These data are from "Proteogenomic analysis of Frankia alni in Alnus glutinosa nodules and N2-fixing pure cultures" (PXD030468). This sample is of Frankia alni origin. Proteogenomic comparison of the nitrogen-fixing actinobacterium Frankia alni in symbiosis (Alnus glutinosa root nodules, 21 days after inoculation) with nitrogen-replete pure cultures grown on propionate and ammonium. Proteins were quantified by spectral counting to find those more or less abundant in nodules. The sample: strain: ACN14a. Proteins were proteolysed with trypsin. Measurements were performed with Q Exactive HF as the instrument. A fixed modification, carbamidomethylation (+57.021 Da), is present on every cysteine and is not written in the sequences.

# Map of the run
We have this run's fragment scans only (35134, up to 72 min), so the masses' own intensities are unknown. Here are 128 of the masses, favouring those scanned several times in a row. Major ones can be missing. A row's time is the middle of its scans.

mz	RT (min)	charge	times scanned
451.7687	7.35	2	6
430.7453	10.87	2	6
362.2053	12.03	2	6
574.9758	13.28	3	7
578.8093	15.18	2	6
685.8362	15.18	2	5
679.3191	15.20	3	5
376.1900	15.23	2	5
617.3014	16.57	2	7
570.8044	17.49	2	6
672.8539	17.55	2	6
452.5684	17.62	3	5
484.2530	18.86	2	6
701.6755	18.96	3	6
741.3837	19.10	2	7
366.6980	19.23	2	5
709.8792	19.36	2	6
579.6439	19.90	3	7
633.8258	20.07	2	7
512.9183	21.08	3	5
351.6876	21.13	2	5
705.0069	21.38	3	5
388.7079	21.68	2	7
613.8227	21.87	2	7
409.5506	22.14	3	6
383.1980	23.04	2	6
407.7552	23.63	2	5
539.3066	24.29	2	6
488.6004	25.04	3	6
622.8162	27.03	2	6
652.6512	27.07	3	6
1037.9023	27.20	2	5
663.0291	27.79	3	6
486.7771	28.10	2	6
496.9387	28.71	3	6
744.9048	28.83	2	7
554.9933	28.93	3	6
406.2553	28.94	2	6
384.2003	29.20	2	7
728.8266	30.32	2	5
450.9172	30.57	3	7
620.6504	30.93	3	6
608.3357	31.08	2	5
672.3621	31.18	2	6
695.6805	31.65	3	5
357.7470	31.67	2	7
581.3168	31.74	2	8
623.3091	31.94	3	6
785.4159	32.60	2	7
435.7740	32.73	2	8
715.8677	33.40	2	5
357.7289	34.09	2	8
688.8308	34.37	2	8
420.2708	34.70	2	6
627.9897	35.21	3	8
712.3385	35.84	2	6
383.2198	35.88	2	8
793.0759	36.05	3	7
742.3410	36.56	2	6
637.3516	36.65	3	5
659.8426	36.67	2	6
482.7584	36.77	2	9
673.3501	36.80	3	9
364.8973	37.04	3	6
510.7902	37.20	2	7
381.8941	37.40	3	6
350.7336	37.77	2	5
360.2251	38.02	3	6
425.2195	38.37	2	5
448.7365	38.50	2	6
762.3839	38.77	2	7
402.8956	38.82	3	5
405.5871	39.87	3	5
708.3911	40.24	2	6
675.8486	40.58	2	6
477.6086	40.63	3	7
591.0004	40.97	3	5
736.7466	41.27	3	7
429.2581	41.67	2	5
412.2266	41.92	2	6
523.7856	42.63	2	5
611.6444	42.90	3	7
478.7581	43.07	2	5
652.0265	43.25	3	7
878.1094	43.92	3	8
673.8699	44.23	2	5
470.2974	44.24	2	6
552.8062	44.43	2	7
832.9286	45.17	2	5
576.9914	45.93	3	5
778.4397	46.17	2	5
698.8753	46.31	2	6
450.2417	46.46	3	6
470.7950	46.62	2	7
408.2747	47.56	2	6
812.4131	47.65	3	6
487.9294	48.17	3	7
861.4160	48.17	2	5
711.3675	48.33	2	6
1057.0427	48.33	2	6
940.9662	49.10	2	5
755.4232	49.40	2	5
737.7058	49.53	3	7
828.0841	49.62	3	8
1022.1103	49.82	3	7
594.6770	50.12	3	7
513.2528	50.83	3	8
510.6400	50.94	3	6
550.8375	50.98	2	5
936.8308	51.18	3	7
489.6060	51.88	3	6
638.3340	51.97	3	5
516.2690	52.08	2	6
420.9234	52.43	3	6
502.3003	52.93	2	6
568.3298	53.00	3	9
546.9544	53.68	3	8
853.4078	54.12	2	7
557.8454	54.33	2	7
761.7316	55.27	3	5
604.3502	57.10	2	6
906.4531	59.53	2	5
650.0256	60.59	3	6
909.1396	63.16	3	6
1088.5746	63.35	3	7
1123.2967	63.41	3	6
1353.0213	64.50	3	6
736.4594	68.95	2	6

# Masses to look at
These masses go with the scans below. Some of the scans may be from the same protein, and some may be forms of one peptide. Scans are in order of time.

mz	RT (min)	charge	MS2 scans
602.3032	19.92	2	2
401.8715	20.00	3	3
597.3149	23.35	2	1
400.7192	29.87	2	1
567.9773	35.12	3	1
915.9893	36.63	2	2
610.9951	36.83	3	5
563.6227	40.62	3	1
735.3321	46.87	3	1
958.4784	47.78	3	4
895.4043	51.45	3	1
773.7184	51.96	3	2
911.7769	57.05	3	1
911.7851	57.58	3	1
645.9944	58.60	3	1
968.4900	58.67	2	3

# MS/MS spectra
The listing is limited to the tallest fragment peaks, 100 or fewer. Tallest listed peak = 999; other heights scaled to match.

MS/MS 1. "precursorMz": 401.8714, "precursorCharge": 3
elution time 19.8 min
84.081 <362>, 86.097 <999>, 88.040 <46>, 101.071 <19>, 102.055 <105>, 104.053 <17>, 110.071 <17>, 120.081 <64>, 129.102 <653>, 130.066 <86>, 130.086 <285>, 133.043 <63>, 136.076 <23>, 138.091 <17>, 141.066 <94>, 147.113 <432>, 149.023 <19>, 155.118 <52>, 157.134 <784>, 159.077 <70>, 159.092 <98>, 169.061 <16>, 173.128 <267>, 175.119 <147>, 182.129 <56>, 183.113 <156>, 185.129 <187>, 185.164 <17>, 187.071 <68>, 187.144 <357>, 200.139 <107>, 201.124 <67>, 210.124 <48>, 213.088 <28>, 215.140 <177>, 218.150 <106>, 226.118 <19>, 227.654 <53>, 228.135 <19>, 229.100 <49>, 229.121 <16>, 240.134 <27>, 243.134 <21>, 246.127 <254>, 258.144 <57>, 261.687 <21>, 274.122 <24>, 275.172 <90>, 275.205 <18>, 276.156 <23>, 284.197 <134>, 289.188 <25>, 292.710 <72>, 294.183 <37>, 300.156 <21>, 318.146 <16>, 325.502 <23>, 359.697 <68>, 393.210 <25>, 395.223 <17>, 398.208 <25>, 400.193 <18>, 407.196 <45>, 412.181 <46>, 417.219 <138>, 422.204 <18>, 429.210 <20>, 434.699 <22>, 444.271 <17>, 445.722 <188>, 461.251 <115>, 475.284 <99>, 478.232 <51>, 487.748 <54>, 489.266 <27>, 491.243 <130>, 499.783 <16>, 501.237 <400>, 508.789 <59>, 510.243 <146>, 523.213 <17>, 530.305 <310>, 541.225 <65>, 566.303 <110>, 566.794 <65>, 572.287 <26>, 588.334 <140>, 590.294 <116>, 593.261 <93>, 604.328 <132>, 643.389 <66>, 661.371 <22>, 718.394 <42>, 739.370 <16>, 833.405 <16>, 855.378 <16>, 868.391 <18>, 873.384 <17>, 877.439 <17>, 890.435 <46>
Fragment matches:
y1 +K: 147.113
y2 +A: 218.150
y3 +G: 275.172
y3²⁺: 138.091
y4 +W: 461.251
y5 +E: 590.294
y6 +K: 718.394
y6²⁺: 359.697
y8 +GD: 890.435
y8²⁺: 445.722
y9²⁺ +E: 510.243
b2 +AL: 185.129
y1-H2O: 129.102
y1-NH3: 130.086
y2-H2O: 200.139
y2-NH3: 201.124
y3-NH3: 258.144
y5-H2O: 572.287
y9-H2O²⁺: 501.237
a2: 157.134
int(EG-CO): 159.077
int(EG-H2O): 169.061
int(EG): 187.071
int(LE-CO): 215.140
int(LE): 243.134
int(LEG): 300.156
imm K-NH3: 84.081
imm L/I: 86.097
imm D: 88.040
imm E: 102.055
imm W: 159.092
ID: ALEGDKEWGAK (prob. 0.99)
Protein: Elongation factor Tu (tuf, Q0RRS3)

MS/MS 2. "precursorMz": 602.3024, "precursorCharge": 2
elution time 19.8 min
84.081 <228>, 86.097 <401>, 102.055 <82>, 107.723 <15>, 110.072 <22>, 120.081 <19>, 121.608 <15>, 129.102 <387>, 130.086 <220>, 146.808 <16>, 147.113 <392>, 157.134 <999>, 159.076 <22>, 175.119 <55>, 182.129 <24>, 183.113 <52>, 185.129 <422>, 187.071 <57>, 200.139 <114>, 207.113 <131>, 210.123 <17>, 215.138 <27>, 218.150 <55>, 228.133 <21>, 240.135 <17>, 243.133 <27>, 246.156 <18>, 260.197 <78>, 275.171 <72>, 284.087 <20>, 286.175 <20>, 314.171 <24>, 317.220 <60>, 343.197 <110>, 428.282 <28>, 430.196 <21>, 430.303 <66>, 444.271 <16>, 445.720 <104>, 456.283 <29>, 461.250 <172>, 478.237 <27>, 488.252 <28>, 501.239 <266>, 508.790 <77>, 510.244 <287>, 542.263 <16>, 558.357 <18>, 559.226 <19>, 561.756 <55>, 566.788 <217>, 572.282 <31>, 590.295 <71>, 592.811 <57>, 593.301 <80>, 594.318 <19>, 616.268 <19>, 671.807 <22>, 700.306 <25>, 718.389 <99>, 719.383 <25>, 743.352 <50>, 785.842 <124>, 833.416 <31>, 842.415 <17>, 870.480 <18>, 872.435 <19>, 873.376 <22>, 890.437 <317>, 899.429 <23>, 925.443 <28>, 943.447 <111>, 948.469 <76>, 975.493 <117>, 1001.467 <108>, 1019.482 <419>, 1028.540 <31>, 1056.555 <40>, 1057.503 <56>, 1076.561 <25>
Same neutral mass as scan 1, in a different charge state and at about the same time. Shared peaks include that scan's y2, y3, y4, y5, y6, y8, y8²⁺ and y9²⁺.
Fragment matches:
y1 +K: 147.113
y2 +A: 218.150
y3 +G: 275.171
y4 +W: 461.250
y5 +E: 590.295
y6 +K: 718.389
y7 +D: 833.416
y8 +G: 890.437
y8²⁺: 445.720
y9 +E: 1019.482
y9²⁺: 510.244
y10²⁺ +L: 566.788
b2 +AL: 185.129
b3 +E: 314.171
b7: 743.352
b10 +WGA: 1057.503
y1-H2O: 129.102
y1-NH3: 130.086
y2-H2O: 200.139
y5-H2O: 572.282
y8-H2O: 872.435
y9-H2O: 1001.467
y9-H2O²⁺: 501.239
a2: 157.134
a3: 286.175
precursor-H2O²⁺: 593.301
int(EG-CO): 159.076
int(EG): 187.071
int(LE-CO): 215.138
int(LE): 243.133
int(EGDK): 430.196
imm K-NH3: 84.081
imm L/I: 86.097
imm E: 102.055
ID: ALEGDKEWGAK (prob. 0.99)
Protein: Elongation factor Tu (tuf, Q0RRS3)

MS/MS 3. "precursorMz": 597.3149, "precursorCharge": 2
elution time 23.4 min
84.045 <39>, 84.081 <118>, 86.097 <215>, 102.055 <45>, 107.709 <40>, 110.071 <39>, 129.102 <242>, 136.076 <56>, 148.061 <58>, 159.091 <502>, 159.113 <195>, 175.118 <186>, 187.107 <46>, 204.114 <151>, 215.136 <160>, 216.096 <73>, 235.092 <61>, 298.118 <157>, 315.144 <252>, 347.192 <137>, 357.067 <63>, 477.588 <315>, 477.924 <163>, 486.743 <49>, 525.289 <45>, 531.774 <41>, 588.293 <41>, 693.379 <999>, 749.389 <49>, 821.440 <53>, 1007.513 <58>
Fragment matches:
y1 +R: 175.118
y5: 525.289
y7 +PA: 693.379
y7²⁺: 347.192
y8 +Q: 821.440
y9 +W: 1007.513
b2 +SV: 187.107
a2: 159.113
int(WQ): 315.144
imm Q-NH3: 84.045
imm H: 110.071
imm W: 159.091
ID: SVWQPAGVHGR (prob. 0.70)
Protein: Malto-oligosyltrehalose trehalohydrolase (treZ, Q0RNX1), if the peptide is right

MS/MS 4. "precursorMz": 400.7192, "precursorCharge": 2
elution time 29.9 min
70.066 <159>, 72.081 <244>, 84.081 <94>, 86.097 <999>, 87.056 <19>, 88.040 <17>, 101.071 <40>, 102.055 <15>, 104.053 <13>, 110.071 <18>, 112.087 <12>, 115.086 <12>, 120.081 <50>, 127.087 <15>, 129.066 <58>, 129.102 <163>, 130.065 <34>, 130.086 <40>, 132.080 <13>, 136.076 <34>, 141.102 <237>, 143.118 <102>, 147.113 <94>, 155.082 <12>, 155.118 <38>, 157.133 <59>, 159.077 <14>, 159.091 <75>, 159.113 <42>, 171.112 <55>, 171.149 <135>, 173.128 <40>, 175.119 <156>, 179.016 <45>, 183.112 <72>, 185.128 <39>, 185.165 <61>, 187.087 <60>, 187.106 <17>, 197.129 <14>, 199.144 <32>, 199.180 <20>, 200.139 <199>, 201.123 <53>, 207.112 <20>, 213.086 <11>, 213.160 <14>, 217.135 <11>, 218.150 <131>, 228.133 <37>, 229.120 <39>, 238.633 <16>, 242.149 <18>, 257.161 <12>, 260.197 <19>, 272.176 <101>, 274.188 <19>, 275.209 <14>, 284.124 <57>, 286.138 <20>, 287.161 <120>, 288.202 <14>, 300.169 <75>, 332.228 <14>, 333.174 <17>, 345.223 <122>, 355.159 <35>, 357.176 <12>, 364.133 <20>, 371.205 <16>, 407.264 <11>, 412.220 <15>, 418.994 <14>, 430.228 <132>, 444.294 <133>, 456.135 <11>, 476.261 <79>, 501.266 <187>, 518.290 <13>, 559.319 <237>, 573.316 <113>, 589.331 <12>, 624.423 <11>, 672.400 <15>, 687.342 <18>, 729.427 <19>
Fragment matches:
y1 +K: 147.113
y2 +A: 218.150
y3 +D: 333.174
y4 +P: 430.228
y5 +A: 501.266
y6 +W: 687.342
b2 +LW: 300.169
b3 +A: 371.205
y1-H2O: 129.102
y1-NH3: 130.086
y2-H2O: 200.139
y2-NH3: 201.123
y4-H2O: 412.220
a2: 272.176
int(APD): 284.124
int(APDA): 355.159
imm P: 70.066
imm K-NH3: 84.081
imm L/I: 86.097
imm D: 88.040
imm W: 159.091
ID: LWAPDAK (prob. 0.99)
Protein: Malto-oligosyltrehalose trehalohydrolase (treZ, Q0RNX1)

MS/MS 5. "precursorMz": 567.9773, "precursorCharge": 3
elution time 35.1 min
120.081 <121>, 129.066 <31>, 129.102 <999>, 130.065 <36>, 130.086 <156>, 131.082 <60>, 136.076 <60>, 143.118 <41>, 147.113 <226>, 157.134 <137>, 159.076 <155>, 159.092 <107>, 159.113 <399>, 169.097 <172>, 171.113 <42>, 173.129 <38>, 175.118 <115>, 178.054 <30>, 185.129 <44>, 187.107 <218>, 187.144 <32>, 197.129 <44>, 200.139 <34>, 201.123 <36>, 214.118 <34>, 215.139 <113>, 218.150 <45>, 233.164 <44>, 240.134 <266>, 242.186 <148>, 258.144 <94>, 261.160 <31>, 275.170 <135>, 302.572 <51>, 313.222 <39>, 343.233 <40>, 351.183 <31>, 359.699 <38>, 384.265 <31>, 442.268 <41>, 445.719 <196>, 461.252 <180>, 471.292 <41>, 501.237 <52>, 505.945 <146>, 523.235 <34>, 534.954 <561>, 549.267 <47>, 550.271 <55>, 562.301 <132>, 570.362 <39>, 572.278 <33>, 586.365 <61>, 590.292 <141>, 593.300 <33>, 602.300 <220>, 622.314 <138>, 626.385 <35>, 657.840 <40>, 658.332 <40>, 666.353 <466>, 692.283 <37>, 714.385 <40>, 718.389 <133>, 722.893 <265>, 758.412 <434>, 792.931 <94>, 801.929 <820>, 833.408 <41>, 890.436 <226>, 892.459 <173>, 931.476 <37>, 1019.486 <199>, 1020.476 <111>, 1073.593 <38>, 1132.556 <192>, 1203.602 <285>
Against scan 1, the neutral mass is about 498.32 Da heavier. Shared peaks include that scan's y2, y3, y4, y5, y6, y6²⁺, y8 and y8²⁺.
Fragment matches:
y1 +K: 147.113
y2 +A: 218.150
y3 +G: 275.170
y4 +W: 461.252
y5 +E: 590.292
y6 +K: 718.389
y6²⁺: 359.699
y7 +D: 833.408
y8 +G: 890.436
y8²⁺: 445.719
y9 +E: 1019.486
y10 +L: 1132.556
y11 +A: 1203.602
y11²⁺: 602.300
y12²⁺ +K: 666.353
y13²⁺ +L: 722.893
y14²⁺ +A: 758.412
y14³⁺: 505.945
y15²⁺ +S: 801.929
y15³⁺: 534.954
b2 +VS: 187.107
b3 +A: 258.144
b6 +LKA: 570.362
b13²⁺: 714.385
y1-H2O: 129.102
y1-NH3: 130.086
y2-H2O: 200.139
y2-NH3: 201.123
y5-H2O: 572.278
y6-NH3²⁺: 351.183
y9-H2O²⁺: 501.237
y11-H2O²⁺: 593.300
y12-NH3²⁺: 657.840
y15-H2O²⁺: 792.931
b2-H2O: 169.097
b3-H2O: 240.134
a2: 159.113
precursor-NH3³⁺: 562.301
int(GA): 129.066
int(SA-CO): 131.082
int(AL-CO): 157.134
int(SA): 159.076
int(AL): 185.129
int(LK): 242.186
int(ALK): 313.222
int(KALE): 442.268
imm W: 159.092
ID: VSALKALEGDKEWGAK (prob. 0.99)
Protein: Elongation factor Tu (tuf, Q0RRS3)

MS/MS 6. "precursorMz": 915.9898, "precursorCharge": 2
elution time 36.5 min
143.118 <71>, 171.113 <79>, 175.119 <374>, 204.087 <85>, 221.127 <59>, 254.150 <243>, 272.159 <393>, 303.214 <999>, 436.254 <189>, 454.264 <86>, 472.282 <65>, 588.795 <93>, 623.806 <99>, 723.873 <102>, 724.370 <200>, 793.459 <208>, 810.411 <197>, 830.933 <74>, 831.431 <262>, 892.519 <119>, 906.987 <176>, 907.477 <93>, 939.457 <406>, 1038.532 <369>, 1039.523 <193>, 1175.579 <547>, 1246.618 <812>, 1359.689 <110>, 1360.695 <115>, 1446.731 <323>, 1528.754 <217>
Fragment matches:
y1 +R: 175.119
y2 +K: 303.214
y6: 810.411
y7 +E: 939.457
y8 +V: 1038.532
y9 +H: 1175.579
y10 +A: 1246.618
y10²⁺: 623.806
y11 +I: 1359.689
y12 +S: 1446.731
y12²⁺: 723.873
y14²⁺ +TI: 830.933
b2 +GI: 171.113
b3 +T: 272.159
b5 +IS: 472.282
b8 +IAH: 793.459
b9 +V: 892.519
b14: 1528.754
b3-H2O: 254.150
b5-H2O: 454.264
a2: 143.118
precursor-H2O²⁺: 906.987
precursor-NH3²⁺: 907.477
y11 M+1: 1360.695
ID: GITISIAHVEYQTDKR (prob. 0.99)
Protein: Elongation factor Tu (tuf, Q0RRS3)

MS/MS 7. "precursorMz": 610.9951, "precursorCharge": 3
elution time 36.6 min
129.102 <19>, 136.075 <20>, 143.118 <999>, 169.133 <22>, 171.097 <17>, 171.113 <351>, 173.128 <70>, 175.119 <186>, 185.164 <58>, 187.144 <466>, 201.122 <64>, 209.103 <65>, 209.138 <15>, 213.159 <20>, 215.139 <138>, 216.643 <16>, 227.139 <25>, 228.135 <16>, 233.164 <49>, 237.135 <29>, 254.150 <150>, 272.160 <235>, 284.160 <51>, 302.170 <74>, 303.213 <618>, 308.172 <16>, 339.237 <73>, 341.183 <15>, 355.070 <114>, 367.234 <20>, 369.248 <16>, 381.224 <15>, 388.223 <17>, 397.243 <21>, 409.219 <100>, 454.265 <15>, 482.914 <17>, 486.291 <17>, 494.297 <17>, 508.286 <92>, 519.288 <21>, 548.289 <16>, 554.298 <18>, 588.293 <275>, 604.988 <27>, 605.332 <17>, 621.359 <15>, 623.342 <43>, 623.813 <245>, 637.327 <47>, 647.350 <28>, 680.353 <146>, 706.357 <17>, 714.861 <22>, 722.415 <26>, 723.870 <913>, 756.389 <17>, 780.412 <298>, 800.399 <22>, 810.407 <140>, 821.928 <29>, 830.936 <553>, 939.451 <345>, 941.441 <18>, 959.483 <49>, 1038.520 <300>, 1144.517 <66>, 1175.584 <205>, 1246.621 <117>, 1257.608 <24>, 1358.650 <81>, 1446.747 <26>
The same neutral mass as scan 6, at another charge and at about the same time. Shared peaks include that scan's y7, y8, y9, y10, y10²⁺, y12, y12²⁺ and y14²⁺.
Fragment matches:
y1 +R: 175.119
y2 +K: 303.213
y4 +TD: 519.288
y5 +Q: 647.350
y6 +Y: 810.407
y7 +E: 939.451
y8 +V: 1038.520
y9 +H: 1175.584
y9²⁺: 588.293
y10 +A: 1246.621
y10²⁺: 623.813
y11²⁺ +I: 680.353
y12 +S: 1446.747
y12²⁺: 723.870
y13²⁺ +I: 780.412
y14²⁺ +T: 830.936
b2 +GI: 171.113
b3 +T: 272.160
y12-H2O²⁺: 714.861
y14-H2O²⁺: 821.928
b3-H2O: 254.150
b4-H2O: 367.234
b5-H2O: 454.265
b8-H2O²⁺: 388.223
a2: 143.118
precursor-H2O³⁺: 604.988
int(IS-CO): 173.128
int(IT-CO): 187.144
int(IS): 201.122
int(AH): 209.103
int(HV-CO): 209.138
int(IT): 215.139
int(HV): 237.135
int(TIS-H2O): 284.160
int(TIS): 302.170
int(AHV): 308.172
int(SIAH): 409.219
imm Y: 136.075
ID: GITISIAHVEYQTDKR (prob. 0.99)
Protein: Elongation factor Tu (tuf, Q0RRS3)

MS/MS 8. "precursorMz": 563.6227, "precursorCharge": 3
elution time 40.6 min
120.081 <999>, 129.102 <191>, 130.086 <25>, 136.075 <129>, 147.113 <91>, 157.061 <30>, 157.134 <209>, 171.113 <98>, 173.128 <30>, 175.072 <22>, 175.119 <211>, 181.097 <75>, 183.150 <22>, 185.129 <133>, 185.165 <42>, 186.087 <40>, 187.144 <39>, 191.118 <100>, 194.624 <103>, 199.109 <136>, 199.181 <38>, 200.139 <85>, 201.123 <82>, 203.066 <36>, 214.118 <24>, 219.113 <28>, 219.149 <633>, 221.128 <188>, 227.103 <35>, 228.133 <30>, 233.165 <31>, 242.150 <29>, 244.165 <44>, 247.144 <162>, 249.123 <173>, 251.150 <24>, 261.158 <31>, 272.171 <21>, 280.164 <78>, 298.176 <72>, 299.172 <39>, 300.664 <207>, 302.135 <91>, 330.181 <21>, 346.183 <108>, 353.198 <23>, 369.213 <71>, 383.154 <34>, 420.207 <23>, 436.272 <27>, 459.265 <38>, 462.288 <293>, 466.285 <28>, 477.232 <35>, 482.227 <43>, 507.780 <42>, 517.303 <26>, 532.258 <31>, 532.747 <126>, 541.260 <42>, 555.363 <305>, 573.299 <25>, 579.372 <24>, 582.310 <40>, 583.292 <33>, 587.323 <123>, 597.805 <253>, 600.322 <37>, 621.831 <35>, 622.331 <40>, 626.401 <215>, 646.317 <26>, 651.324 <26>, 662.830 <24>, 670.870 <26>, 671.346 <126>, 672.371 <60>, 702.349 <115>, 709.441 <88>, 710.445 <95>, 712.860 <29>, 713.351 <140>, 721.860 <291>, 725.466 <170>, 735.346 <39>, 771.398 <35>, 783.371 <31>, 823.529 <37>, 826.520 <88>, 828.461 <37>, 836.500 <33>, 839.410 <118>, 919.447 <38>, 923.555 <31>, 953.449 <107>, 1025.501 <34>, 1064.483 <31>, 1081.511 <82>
Fragment matches:
y1 +R: 175.119
y3 +GN: 346.183
y4 +I: 459.265
y5 +Q: 587.323
y6 +D: 702.349
y7 +H: 839.410
y7²⁺: 420.207
y8 +N: 953.449
y8²⁺: 477.232
y9 +Q: 1081.511
y9²⁺: 541.260
y10²⁺ +L: 597.805
y11²⁺ +F: 671.346
y12²⁺ +T: 721.860
y13²⁺ +V: 771.398
b2 +FV: 247.144
y9-NH3: 1064.483
y9-H2O²⁺: 532.258
y9-NH3²⁺: 532.747
y11-NH3²⁺: 662.830
y12-H2O²⁺: 712.860
y12-NH3²⁺: 713.351
b3-H2O: 330.181
a2: 219.149
int(IG): 171.113
int(VT-CO): 173.128
int(VT): 201.123
int(TF-CO): 221.128
int(FL-CO): 233.165
int(LQ): 242.150
int(TF): 249.123
int(FL): 261.158
int(QIG): 299.172
imm F: 120.081
ID: FVTFLQNHDQIGNR (prob. 0.99)
Protein: Malto-oligosyltrehalose trehalohydrolase (treZ, Q0RNX1)

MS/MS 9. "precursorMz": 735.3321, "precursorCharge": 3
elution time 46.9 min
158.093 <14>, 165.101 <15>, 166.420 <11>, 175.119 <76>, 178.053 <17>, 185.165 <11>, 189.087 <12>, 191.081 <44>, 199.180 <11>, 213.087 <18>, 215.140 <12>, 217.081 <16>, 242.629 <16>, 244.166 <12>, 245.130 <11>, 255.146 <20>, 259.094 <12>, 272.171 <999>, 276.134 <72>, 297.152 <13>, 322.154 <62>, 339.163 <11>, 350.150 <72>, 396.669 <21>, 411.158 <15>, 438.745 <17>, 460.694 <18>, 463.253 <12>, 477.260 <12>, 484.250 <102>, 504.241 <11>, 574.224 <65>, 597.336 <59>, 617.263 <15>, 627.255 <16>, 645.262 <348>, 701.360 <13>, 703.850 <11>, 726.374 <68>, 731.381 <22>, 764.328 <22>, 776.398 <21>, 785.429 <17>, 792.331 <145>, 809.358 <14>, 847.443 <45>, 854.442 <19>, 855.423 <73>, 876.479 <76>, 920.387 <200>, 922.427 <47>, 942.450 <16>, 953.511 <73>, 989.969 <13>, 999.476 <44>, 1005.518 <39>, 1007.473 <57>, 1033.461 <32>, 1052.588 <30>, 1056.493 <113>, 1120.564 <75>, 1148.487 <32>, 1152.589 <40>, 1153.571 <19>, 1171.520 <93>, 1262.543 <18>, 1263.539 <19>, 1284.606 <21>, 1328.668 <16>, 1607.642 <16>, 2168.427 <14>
Fragment matches:
y1 +R: 175.119
y2 +P: 272.171
y4 +PD: 484.250
y4²⁺: 242.629
y5 +L: 597.336
y6 +E: 726.374
y7 +E: 855.423
y8 +S: 942.450
y9 +G: 999.476
y10 +G: 1056.493
y11 +D: 1171.520
y12 +L: 1284.606
b4: 411.158
b5 +Y: 574.224
b6 +A: 645.262
b7 +F: 792.331
b7²⁺: 396.669
b8 +Q: 920.387
b8²⁺: 460.694
b9 +L: 1033.461
b10 +D: 1148.487
b12 +GG: 1262.543
b15 +SEE: 1607.642
y1-NH3: 158.093
y2-NH3: 255.146
b6-H2O: 627.255
a6: 617.263
int(TD-CO): 189.087
int(PD): 213.087
int(TD): 217.081
int(EE): 259.094
int(FQ): 276.134
int(FQLD): 504.241
b12 M+1: 1263.539
ID: HGTDYAFQLDGGSEELPDPR (prob. 0.99)
Protein: Malto-oligosyltrehalose trehalohydrolase (treZ, Q0RNX1)

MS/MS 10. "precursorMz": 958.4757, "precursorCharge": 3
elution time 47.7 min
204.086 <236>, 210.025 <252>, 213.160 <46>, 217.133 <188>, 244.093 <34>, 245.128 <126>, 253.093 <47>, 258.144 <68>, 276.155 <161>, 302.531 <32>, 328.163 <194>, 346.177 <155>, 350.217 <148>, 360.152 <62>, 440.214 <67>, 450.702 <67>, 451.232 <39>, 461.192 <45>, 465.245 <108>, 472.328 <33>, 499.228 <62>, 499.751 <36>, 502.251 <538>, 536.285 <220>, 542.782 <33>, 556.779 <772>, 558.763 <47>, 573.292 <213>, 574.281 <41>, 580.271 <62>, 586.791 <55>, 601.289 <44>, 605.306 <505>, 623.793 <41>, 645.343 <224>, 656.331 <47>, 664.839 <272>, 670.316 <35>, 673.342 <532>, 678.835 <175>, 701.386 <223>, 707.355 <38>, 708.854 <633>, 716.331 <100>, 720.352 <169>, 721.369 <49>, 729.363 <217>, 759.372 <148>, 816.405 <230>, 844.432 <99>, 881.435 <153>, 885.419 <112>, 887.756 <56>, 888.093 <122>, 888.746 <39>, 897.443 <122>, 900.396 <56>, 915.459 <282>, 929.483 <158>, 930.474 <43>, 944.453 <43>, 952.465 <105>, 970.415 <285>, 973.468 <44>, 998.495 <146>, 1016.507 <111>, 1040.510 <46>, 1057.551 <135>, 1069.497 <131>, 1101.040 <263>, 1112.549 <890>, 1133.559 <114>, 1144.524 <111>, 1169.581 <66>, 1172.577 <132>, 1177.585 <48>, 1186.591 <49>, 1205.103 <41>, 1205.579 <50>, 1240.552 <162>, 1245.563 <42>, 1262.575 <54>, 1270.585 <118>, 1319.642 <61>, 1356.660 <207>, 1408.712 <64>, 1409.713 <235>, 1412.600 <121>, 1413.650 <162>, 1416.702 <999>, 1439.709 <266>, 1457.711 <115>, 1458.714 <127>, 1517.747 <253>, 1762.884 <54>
Fragment matches:
y2 +EK: 276.155
y4 +PE: 502.251
y5 +A: 573.292
y6 +K: 701.386
y7 +D: 816.405
y8 +I: 929.483
y9 +Q: 1057.551
y10 +D: 1172.577
y10²⁺: 586.791
y11 +F: 1319.642
y12 +P: 1416.702
y12²⁺: 708.854
y13 +T: 1517.747
y13²⁺: 759.372
y15²⁺ +PF: 881.435
y19²⁺: 1101.040
y20²⁺ +H: 1169.581
y21²⁺ +A: 1205.103
y23³⁺ +HD: 887.756
b2 +VL: 213.160
b3 +H: 350.217
b4 +D: 465.245
b5 +A: 536.285
b6 +H: 673.342
b8 +PD: 885.419
b9 +L: 998.495
b9²⁺: 499.751
b10 +N: 1112.549
b10²⁺: 556.779
b11²⁺ +P: 605.306
b12 +F: 1356.660
b12²⁺: 678.835
b13 +T: 1457.711
b13²⁺: 729.363
b21²⁺: 1186.591
y2-H2O: 258.144
y9-NH3: 1040.510
b6-H2O²⁺: 328.163
b12-NH3²⁺: 670.316
b13-H2O: 1439.709
b13-H2O²⁺: 720.352
b21-H2O²⁺: 1177.585
a6: 645.343
precursor-H2O³⁺: 952.465
int(PF-CO): 217.133
int(DQ): 244.093
int(PF): 245.128
int(HD): 253.093
int(PFT): 346.177
int(PFD): 360.152
int(PDLN): 440.214
int(HDAH): 461.192
y23³⁺ M+1: 888.093
b13 M+1: 1458.714
ID: VLHDAHPDLNPFTPFDQIDKAPEEK (prob. 0.99)
Protein: Elongation factor Tu (tuf, Q0RRS3)

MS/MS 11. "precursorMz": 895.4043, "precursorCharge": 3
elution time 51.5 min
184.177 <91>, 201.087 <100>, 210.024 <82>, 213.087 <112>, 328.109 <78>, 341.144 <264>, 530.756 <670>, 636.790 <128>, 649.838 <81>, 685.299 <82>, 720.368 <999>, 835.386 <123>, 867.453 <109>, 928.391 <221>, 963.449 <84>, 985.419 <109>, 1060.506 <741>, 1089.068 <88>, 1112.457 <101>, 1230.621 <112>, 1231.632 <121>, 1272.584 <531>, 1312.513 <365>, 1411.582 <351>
Fragment matches:
y6: 720.368
y7 +D: 835.386
y8 +Q: 963.449
y9 +P: 1060.506
y9²⁺: 530.756
y11 +PD: 1272.584
y11²⁺: 636.790
b2 +AE: 201.087
b6: 685.299
b8 +GW: 928.391
b9 +G: 985.419
b12 +PDD: 1312.513
b13 +V: 1411.582
int(PD): 213.087
int(DPQ): 341.144
ID: AEFAEHGWGPDDVPDPQDPATFER isolated at M+1 (prob. 0.90)
Protein: Malto-oligosyltrehalose trehalohydrolase (treZ, Q0RNX1)

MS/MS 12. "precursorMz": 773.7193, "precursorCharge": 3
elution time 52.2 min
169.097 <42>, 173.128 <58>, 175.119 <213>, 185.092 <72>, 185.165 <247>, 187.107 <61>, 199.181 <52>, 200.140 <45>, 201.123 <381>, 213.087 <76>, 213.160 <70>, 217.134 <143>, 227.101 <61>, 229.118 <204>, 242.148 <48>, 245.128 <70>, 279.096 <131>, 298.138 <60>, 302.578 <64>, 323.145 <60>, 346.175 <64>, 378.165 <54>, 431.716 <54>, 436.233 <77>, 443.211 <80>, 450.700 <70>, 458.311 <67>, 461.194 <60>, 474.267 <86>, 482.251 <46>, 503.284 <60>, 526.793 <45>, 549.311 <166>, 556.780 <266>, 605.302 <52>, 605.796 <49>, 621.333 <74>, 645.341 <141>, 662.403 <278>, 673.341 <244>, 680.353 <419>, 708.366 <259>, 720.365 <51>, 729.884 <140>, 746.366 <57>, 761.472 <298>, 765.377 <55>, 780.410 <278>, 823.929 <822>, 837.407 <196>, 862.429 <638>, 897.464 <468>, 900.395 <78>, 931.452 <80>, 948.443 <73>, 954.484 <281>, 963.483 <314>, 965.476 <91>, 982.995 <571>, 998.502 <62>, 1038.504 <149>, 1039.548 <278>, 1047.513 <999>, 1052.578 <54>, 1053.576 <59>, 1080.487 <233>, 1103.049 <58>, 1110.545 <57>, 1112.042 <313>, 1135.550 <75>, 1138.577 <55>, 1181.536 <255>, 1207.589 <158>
Against scan 10, the neutral mass is about 554.27 Da lighter. Shared peaks include that scan's b2, b6, b9, b10²⁺ and b11²⁺. Shifted by that mass, divided by the ion's charge: that scan's y9 to 503.284 (y4 here), y11 to 765.377 (y6 here), y12 to 862.429 (y7 here), y12²⁺ to 431.716 (y7²⁺ here), y13 to 963.483 (y8 here).
Fragment matches:
y4: 503.284
y6 +FD: 765.377
y7 +P: 862.429
y7²⁺: 431.716
y8 +T: 963.483
y8²⁺: 482.251
y9 +F: 1110.545
y10 +P: 1207.589
b2 +VL: 213.160
b6: 673.341
b8²⁺ +PD: 443.211
b9 +L: 998.502
b10²⁺ +N: 556.780
b11²⁺ +P: 605.302
b13-H2O²⁺: 720.365
a2: 185.165
a6: 645.341
int(PFT): 346.175
ID: VLHDAHPDLNPFTPFDQIDK (prob. 0.99)
Protein: Elongation factor Tu (tuf, Q0RRS3)

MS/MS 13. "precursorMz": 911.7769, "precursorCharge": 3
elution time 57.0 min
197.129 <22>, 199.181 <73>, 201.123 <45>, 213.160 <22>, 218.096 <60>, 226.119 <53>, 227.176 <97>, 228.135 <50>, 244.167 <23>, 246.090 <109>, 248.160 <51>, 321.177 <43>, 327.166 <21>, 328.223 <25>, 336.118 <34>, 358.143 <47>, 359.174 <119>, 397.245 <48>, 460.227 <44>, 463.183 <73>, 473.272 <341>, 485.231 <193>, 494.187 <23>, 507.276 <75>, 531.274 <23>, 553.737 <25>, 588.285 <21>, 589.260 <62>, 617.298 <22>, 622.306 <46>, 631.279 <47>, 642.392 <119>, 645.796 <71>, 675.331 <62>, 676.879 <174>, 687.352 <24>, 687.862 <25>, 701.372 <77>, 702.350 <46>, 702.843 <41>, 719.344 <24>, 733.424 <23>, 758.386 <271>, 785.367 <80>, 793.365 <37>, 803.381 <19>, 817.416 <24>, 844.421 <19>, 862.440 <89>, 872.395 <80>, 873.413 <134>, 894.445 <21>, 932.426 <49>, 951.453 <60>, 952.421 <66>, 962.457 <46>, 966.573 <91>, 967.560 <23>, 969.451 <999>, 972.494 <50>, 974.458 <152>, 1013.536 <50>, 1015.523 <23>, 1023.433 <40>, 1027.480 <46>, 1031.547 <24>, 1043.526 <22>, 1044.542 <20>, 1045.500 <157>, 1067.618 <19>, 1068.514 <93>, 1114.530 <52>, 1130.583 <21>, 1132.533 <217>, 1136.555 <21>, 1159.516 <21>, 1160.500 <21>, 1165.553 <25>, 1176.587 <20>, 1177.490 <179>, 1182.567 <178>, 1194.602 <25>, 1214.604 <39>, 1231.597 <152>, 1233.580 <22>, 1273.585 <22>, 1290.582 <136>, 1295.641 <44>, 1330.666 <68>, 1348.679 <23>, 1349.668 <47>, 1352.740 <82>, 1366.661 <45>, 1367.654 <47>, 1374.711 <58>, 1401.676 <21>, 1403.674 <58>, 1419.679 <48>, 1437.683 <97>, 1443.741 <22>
Fragment matches:
y2 +TK: 248.160
y4 +PQ: 473.272
y6 +PM: 701.372
y7 +G: 758.386
y8 +D: 873.413
y9 +T: 974.458
y10 +A: 1045.500
y11 +S: 1132.533
y12 +V: 1231.597
y13 +V: 1330.666
y14 +L: 1443.741
b2 +NM: 246.090
b3 +I: 359.174
b4 +T: 460.227
b6 +GA: 588.285
b12: 1177.490
b13 +I: 1290.582
b14 +L: 1403.674
y4-H2O²⁺: 228.135
y10-H2O: 1027.480
y11-H2O: 1114.530
a2: 218.096
int(PQT): 327.166
ID: NMITGAAQM[Oxidation]DGAILVVSATDGPMPQTK (prob. 0.99)
Protein: Elongation factor Tu (tuf, Q0RRS3)

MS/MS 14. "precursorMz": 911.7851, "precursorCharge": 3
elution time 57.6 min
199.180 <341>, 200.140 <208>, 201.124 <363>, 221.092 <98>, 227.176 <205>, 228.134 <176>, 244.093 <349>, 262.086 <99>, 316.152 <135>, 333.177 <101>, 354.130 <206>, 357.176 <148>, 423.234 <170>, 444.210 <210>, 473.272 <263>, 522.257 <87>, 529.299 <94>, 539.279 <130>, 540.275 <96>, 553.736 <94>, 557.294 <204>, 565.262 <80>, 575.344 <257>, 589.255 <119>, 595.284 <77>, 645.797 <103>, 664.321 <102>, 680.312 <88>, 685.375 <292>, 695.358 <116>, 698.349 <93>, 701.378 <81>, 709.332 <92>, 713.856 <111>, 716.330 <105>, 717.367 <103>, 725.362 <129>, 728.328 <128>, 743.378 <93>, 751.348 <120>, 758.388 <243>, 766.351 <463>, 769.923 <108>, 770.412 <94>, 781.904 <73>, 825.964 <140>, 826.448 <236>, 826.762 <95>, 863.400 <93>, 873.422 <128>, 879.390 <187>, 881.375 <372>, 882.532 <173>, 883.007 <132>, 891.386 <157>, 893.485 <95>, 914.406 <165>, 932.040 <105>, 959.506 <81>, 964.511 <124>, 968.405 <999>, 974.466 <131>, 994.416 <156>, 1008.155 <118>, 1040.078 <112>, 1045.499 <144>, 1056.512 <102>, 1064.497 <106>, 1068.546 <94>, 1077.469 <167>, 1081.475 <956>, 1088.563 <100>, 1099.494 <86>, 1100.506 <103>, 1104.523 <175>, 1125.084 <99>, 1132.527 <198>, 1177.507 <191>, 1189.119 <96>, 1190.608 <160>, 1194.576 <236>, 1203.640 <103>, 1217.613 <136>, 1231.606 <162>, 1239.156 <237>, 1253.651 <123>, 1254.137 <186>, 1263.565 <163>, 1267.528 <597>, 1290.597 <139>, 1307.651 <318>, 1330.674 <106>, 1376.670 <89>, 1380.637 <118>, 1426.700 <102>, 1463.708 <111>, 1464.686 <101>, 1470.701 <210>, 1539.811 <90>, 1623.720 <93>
Same precursor as scan 13. A modification may sit on another residue here, which would move the fragments between the two sites. The peaks in common include scan 13's y6, y7, y8, y9, y10, y11, y12 and y13.
Fragment matches:
y4: 473.272
y6 +PM: 701.378
y7 +G: 758.388
y8 +D: 873.422
y9 +T: 974.466
y10 +A: 1045.499
y11 +S: 1132.527
y12 +V: 1231.606
y13 +V: 1330.674
b2 +NM[Oxidation]: 262.086
b12: 1177.507
b13 +I: 1290.597
y4-H2O²⁺: 228.134
y14-NH3²⁺: 713.856
y15-NH3: 1539.811
y15-H2O²⁺: 769.923
y15-NH3²⁺: 770.412
y21-H2O²⁺: 1056.512
ID: NM[Oxidation]ITGAAQMDGAILVVSATDGPMPQTK (prob. 0.75) / NMITGAAQM[Oxidation]DGAILVVSATDGPMPQTK (prob. 0.10)
Protein: Elongation factor Tu (tuf, Q0RRS3)

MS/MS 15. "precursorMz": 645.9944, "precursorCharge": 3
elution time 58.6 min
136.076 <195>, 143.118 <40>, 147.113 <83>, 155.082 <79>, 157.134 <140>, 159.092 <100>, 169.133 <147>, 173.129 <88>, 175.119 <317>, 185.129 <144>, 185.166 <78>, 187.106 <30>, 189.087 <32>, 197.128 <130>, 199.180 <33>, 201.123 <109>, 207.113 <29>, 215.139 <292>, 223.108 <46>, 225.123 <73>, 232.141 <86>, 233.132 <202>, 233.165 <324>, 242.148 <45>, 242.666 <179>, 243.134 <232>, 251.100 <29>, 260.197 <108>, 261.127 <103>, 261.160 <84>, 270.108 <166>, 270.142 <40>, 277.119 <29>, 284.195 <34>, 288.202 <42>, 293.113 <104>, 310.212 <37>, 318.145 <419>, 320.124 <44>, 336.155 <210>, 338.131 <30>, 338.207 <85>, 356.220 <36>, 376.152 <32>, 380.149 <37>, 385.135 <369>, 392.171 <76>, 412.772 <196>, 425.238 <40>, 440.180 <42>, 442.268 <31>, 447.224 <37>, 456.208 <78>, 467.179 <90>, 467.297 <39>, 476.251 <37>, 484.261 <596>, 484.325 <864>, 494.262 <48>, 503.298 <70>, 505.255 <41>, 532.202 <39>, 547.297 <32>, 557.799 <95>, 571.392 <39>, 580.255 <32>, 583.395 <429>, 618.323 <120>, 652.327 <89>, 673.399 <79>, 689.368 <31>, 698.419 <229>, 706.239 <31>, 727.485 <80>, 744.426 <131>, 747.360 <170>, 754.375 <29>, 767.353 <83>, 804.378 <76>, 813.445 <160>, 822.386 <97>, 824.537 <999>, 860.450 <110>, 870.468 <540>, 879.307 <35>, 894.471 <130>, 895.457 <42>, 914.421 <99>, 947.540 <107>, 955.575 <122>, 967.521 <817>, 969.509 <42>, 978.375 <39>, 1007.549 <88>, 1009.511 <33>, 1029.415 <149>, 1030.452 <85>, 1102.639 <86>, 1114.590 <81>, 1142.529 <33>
Fragment matches:
y1 +R: 175.119
y2 +I: 288.202
y4 +PV: 484.325
y4²⁺: 242.666
y5 +V: 583.395
y6 +D: 698.419
y7 +D: 813.445
y8 +G: 870.468
y9 +P: 967.521
y9²⁺: 484.261
y10 +F: 1114.590
y10²⁺: 557.799
y13²⁺ +SYE: 747.360
b2 +EL: 243.134
b3 +L: 356.220
b7: 822.386
y4-NH3: 467.297
y16-NH3²⁺: 895.457
b2-H2O: 225.123
b3-H2O: 338.207
b4-H2O: 425.238
b7-H2O: 804.378
a2: 215.139
int(PG): 155.082
int(VP-CO): 169.133
int(LS-CO): 173.129
int(VP): 197.128
int(LS): 201.123
int(PGD): 270.108
int(EF): 277.119
int(YE): 293.113
int(PVI): 310.212
int(SYE): 380.149
int(PGDD): 385.135
int(YEF): 440.180
int(SSYE): 467.179
imm Y: 136.076
ID: ELLSSYEFPGDDVPVIR (prob. 0.99)
Protein: Elongation factor Tu (tuf, Q0RRS3)

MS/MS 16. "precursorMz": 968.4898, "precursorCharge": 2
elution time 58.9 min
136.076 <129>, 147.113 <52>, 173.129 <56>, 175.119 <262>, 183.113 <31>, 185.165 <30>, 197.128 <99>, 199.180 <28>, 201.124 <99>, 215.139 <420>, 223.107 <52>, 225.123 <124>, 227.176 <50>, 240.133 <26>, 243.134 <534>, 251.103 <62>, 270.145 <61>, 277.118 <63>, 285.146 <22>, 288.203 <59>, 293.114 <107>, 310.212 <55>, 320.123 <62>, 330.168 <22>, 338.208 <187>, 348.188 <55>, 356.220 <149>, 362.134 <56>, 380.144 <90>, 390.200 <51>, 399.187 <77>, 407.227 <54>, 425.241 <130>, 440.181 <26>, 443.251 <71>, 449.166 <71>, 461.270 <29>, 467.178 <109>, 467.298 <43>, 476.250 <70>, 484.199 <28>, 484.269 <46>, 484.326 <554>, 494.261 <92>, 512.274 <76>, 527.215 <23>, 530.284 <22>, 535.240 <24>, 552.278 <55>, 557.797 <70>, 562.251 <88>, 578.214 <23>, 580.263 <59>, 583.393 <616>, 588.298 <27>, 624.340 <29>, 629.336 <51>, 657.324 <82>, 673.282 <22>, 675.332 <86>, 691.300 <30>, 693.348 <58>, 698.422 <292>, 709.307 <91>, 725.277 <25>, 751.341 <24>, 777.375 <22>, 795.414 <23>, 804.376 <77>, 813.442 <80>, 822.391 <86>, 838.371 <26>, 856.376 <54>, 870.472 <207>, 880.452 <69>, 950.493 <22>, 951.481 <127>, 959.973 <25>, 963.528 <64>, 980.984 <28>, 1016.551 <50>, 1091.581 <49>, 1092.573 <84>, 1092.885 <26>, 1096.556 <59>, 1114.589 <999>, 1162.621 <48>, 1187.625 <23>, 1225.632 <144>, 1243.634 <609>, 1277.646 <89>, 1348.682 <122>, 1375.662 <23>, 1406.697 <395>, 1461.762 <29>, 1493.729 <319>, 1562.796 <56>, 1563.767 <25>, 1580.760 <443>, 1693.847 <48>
The same neutral mass as scan 15, in a different charge state and at about the same time. Shared peaks include that scan's y4, y5, y6, y7, y8, y9²⁺, y10 and y10²⁺.
Fragment matches:
y1 +R: 175.119
y2 +I: 288.203
y4 +PV: 484.326
y5 +V: 583.393
y6 +D: 698.422
y7 +D: 813.442
y8 +G: 870.472
y9²⁺ +P: 484.269
y10 +F: 1114.589
y10²⁺: 557.797
y11 +E: 1243.634
y12 +Y: 1406.697
y13 +S: 1493.729
y14 +S: 1580.760
y15 +L: 1693.847
b2 +EL: 243.134
b3 +L: 356.220
b4 +S: 443.251
b5 +S: 530.284
b6 +Y: 693.348
b7 +E: 822.391
y4-NH3: 467.298
y9-NH3: 950.493
y11-H2O: 1225.632
b2-H2O: 225.123
b3-H2O: 338.208
b4-H2O: 425.241
b5-H2O: 512.274
b6-H2O: 675.332
b7-H2O: 804.376
a2: 215.139
precursor-NH3²⁺: 959.973
int(LS-CO): 173.129
int(LS-H2O): 183.113
int(VP): 197.128
int(LL-CO): 199.180
int(LS): 201.124
int(SY-CO): 223.107
int(LL): 227.176
int(SY): 251.103
int(EF): 277.118
int(YE): 293.114
int(PVI): 310.212
int(SYE-H2O): 362.134
int(SYE): 380.144
int(YEF): 440.181
int(SSYE): 467.178
int(SYEF): 527.215
imm Y: 136.076
ID: ELLSSYEFPGDDVPVIR (prob. 0.99)
Protein: Elongation factor Tu (tuf, Q0RRS3)

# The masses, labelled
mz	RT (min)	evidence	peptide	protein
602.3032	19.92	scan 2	ALEGDKEWGAK	tuf
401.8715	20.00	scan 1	ALEGDKEWGAK	tuf
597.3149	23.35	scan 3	SVWQPAGVHGR (uncertain)	treZ, if the peptide is right
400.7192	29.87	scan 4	LWAPDAK	treZ
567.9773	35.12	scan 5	VSALKALEGDKEWGAK	tuf
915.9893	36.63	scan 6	GITISIAHVEYQTDKR	tuf
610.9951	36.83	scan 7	GITISIAHVEYQTDKR	tuf
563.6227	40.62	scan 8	FVTFLQNHDQIGNR	treZ
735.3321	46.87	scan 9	HGTDYAFQLDGGSEELPDPR	treZ
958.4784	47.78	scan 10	VLHDAHPDLNPFTPFDQIDKAPEEK	tuf
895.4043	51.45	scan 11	AEFAEHGWGPDDVPDPQDPATFER isolated at M+1	treZ
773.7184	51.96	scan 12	VLHDAHPDLNPFTPFDQIDK	tuf
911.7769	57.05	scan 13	NMITGAAQM[Oxidation]DGAILVVSATDGPMPQTK	tuf
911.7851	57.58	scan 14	NM[Oxidation]ITGAAQMDGAILVVSATDGPMPQTK (site uncertain)	tuf
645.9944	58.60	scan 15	ELLSSYEFPGDDVPVIR	tuf
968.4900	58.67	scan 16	ELLSSYEFPGDDVPVIR	tuf

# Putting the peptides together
- Scans 1, 2, 5, 6, 7, 10, 12, 13, 14, 15 and 16: 7 peptides of Elongation factor Tu (tuf, Q0RRS3). These scans cover residues 35-59, 62-77, 93-119 and 158-190 of its 397 residues.
- Scans 4, 8, 9 and 11: 4 peptides of Malto-oligosyltrehalose trehalohydrolase (treZ, Q0RNX1). These scans cover residues 6-12, 46-65, 374-387 and 451-474 of its 587 residues. Scan 3 may belong here too.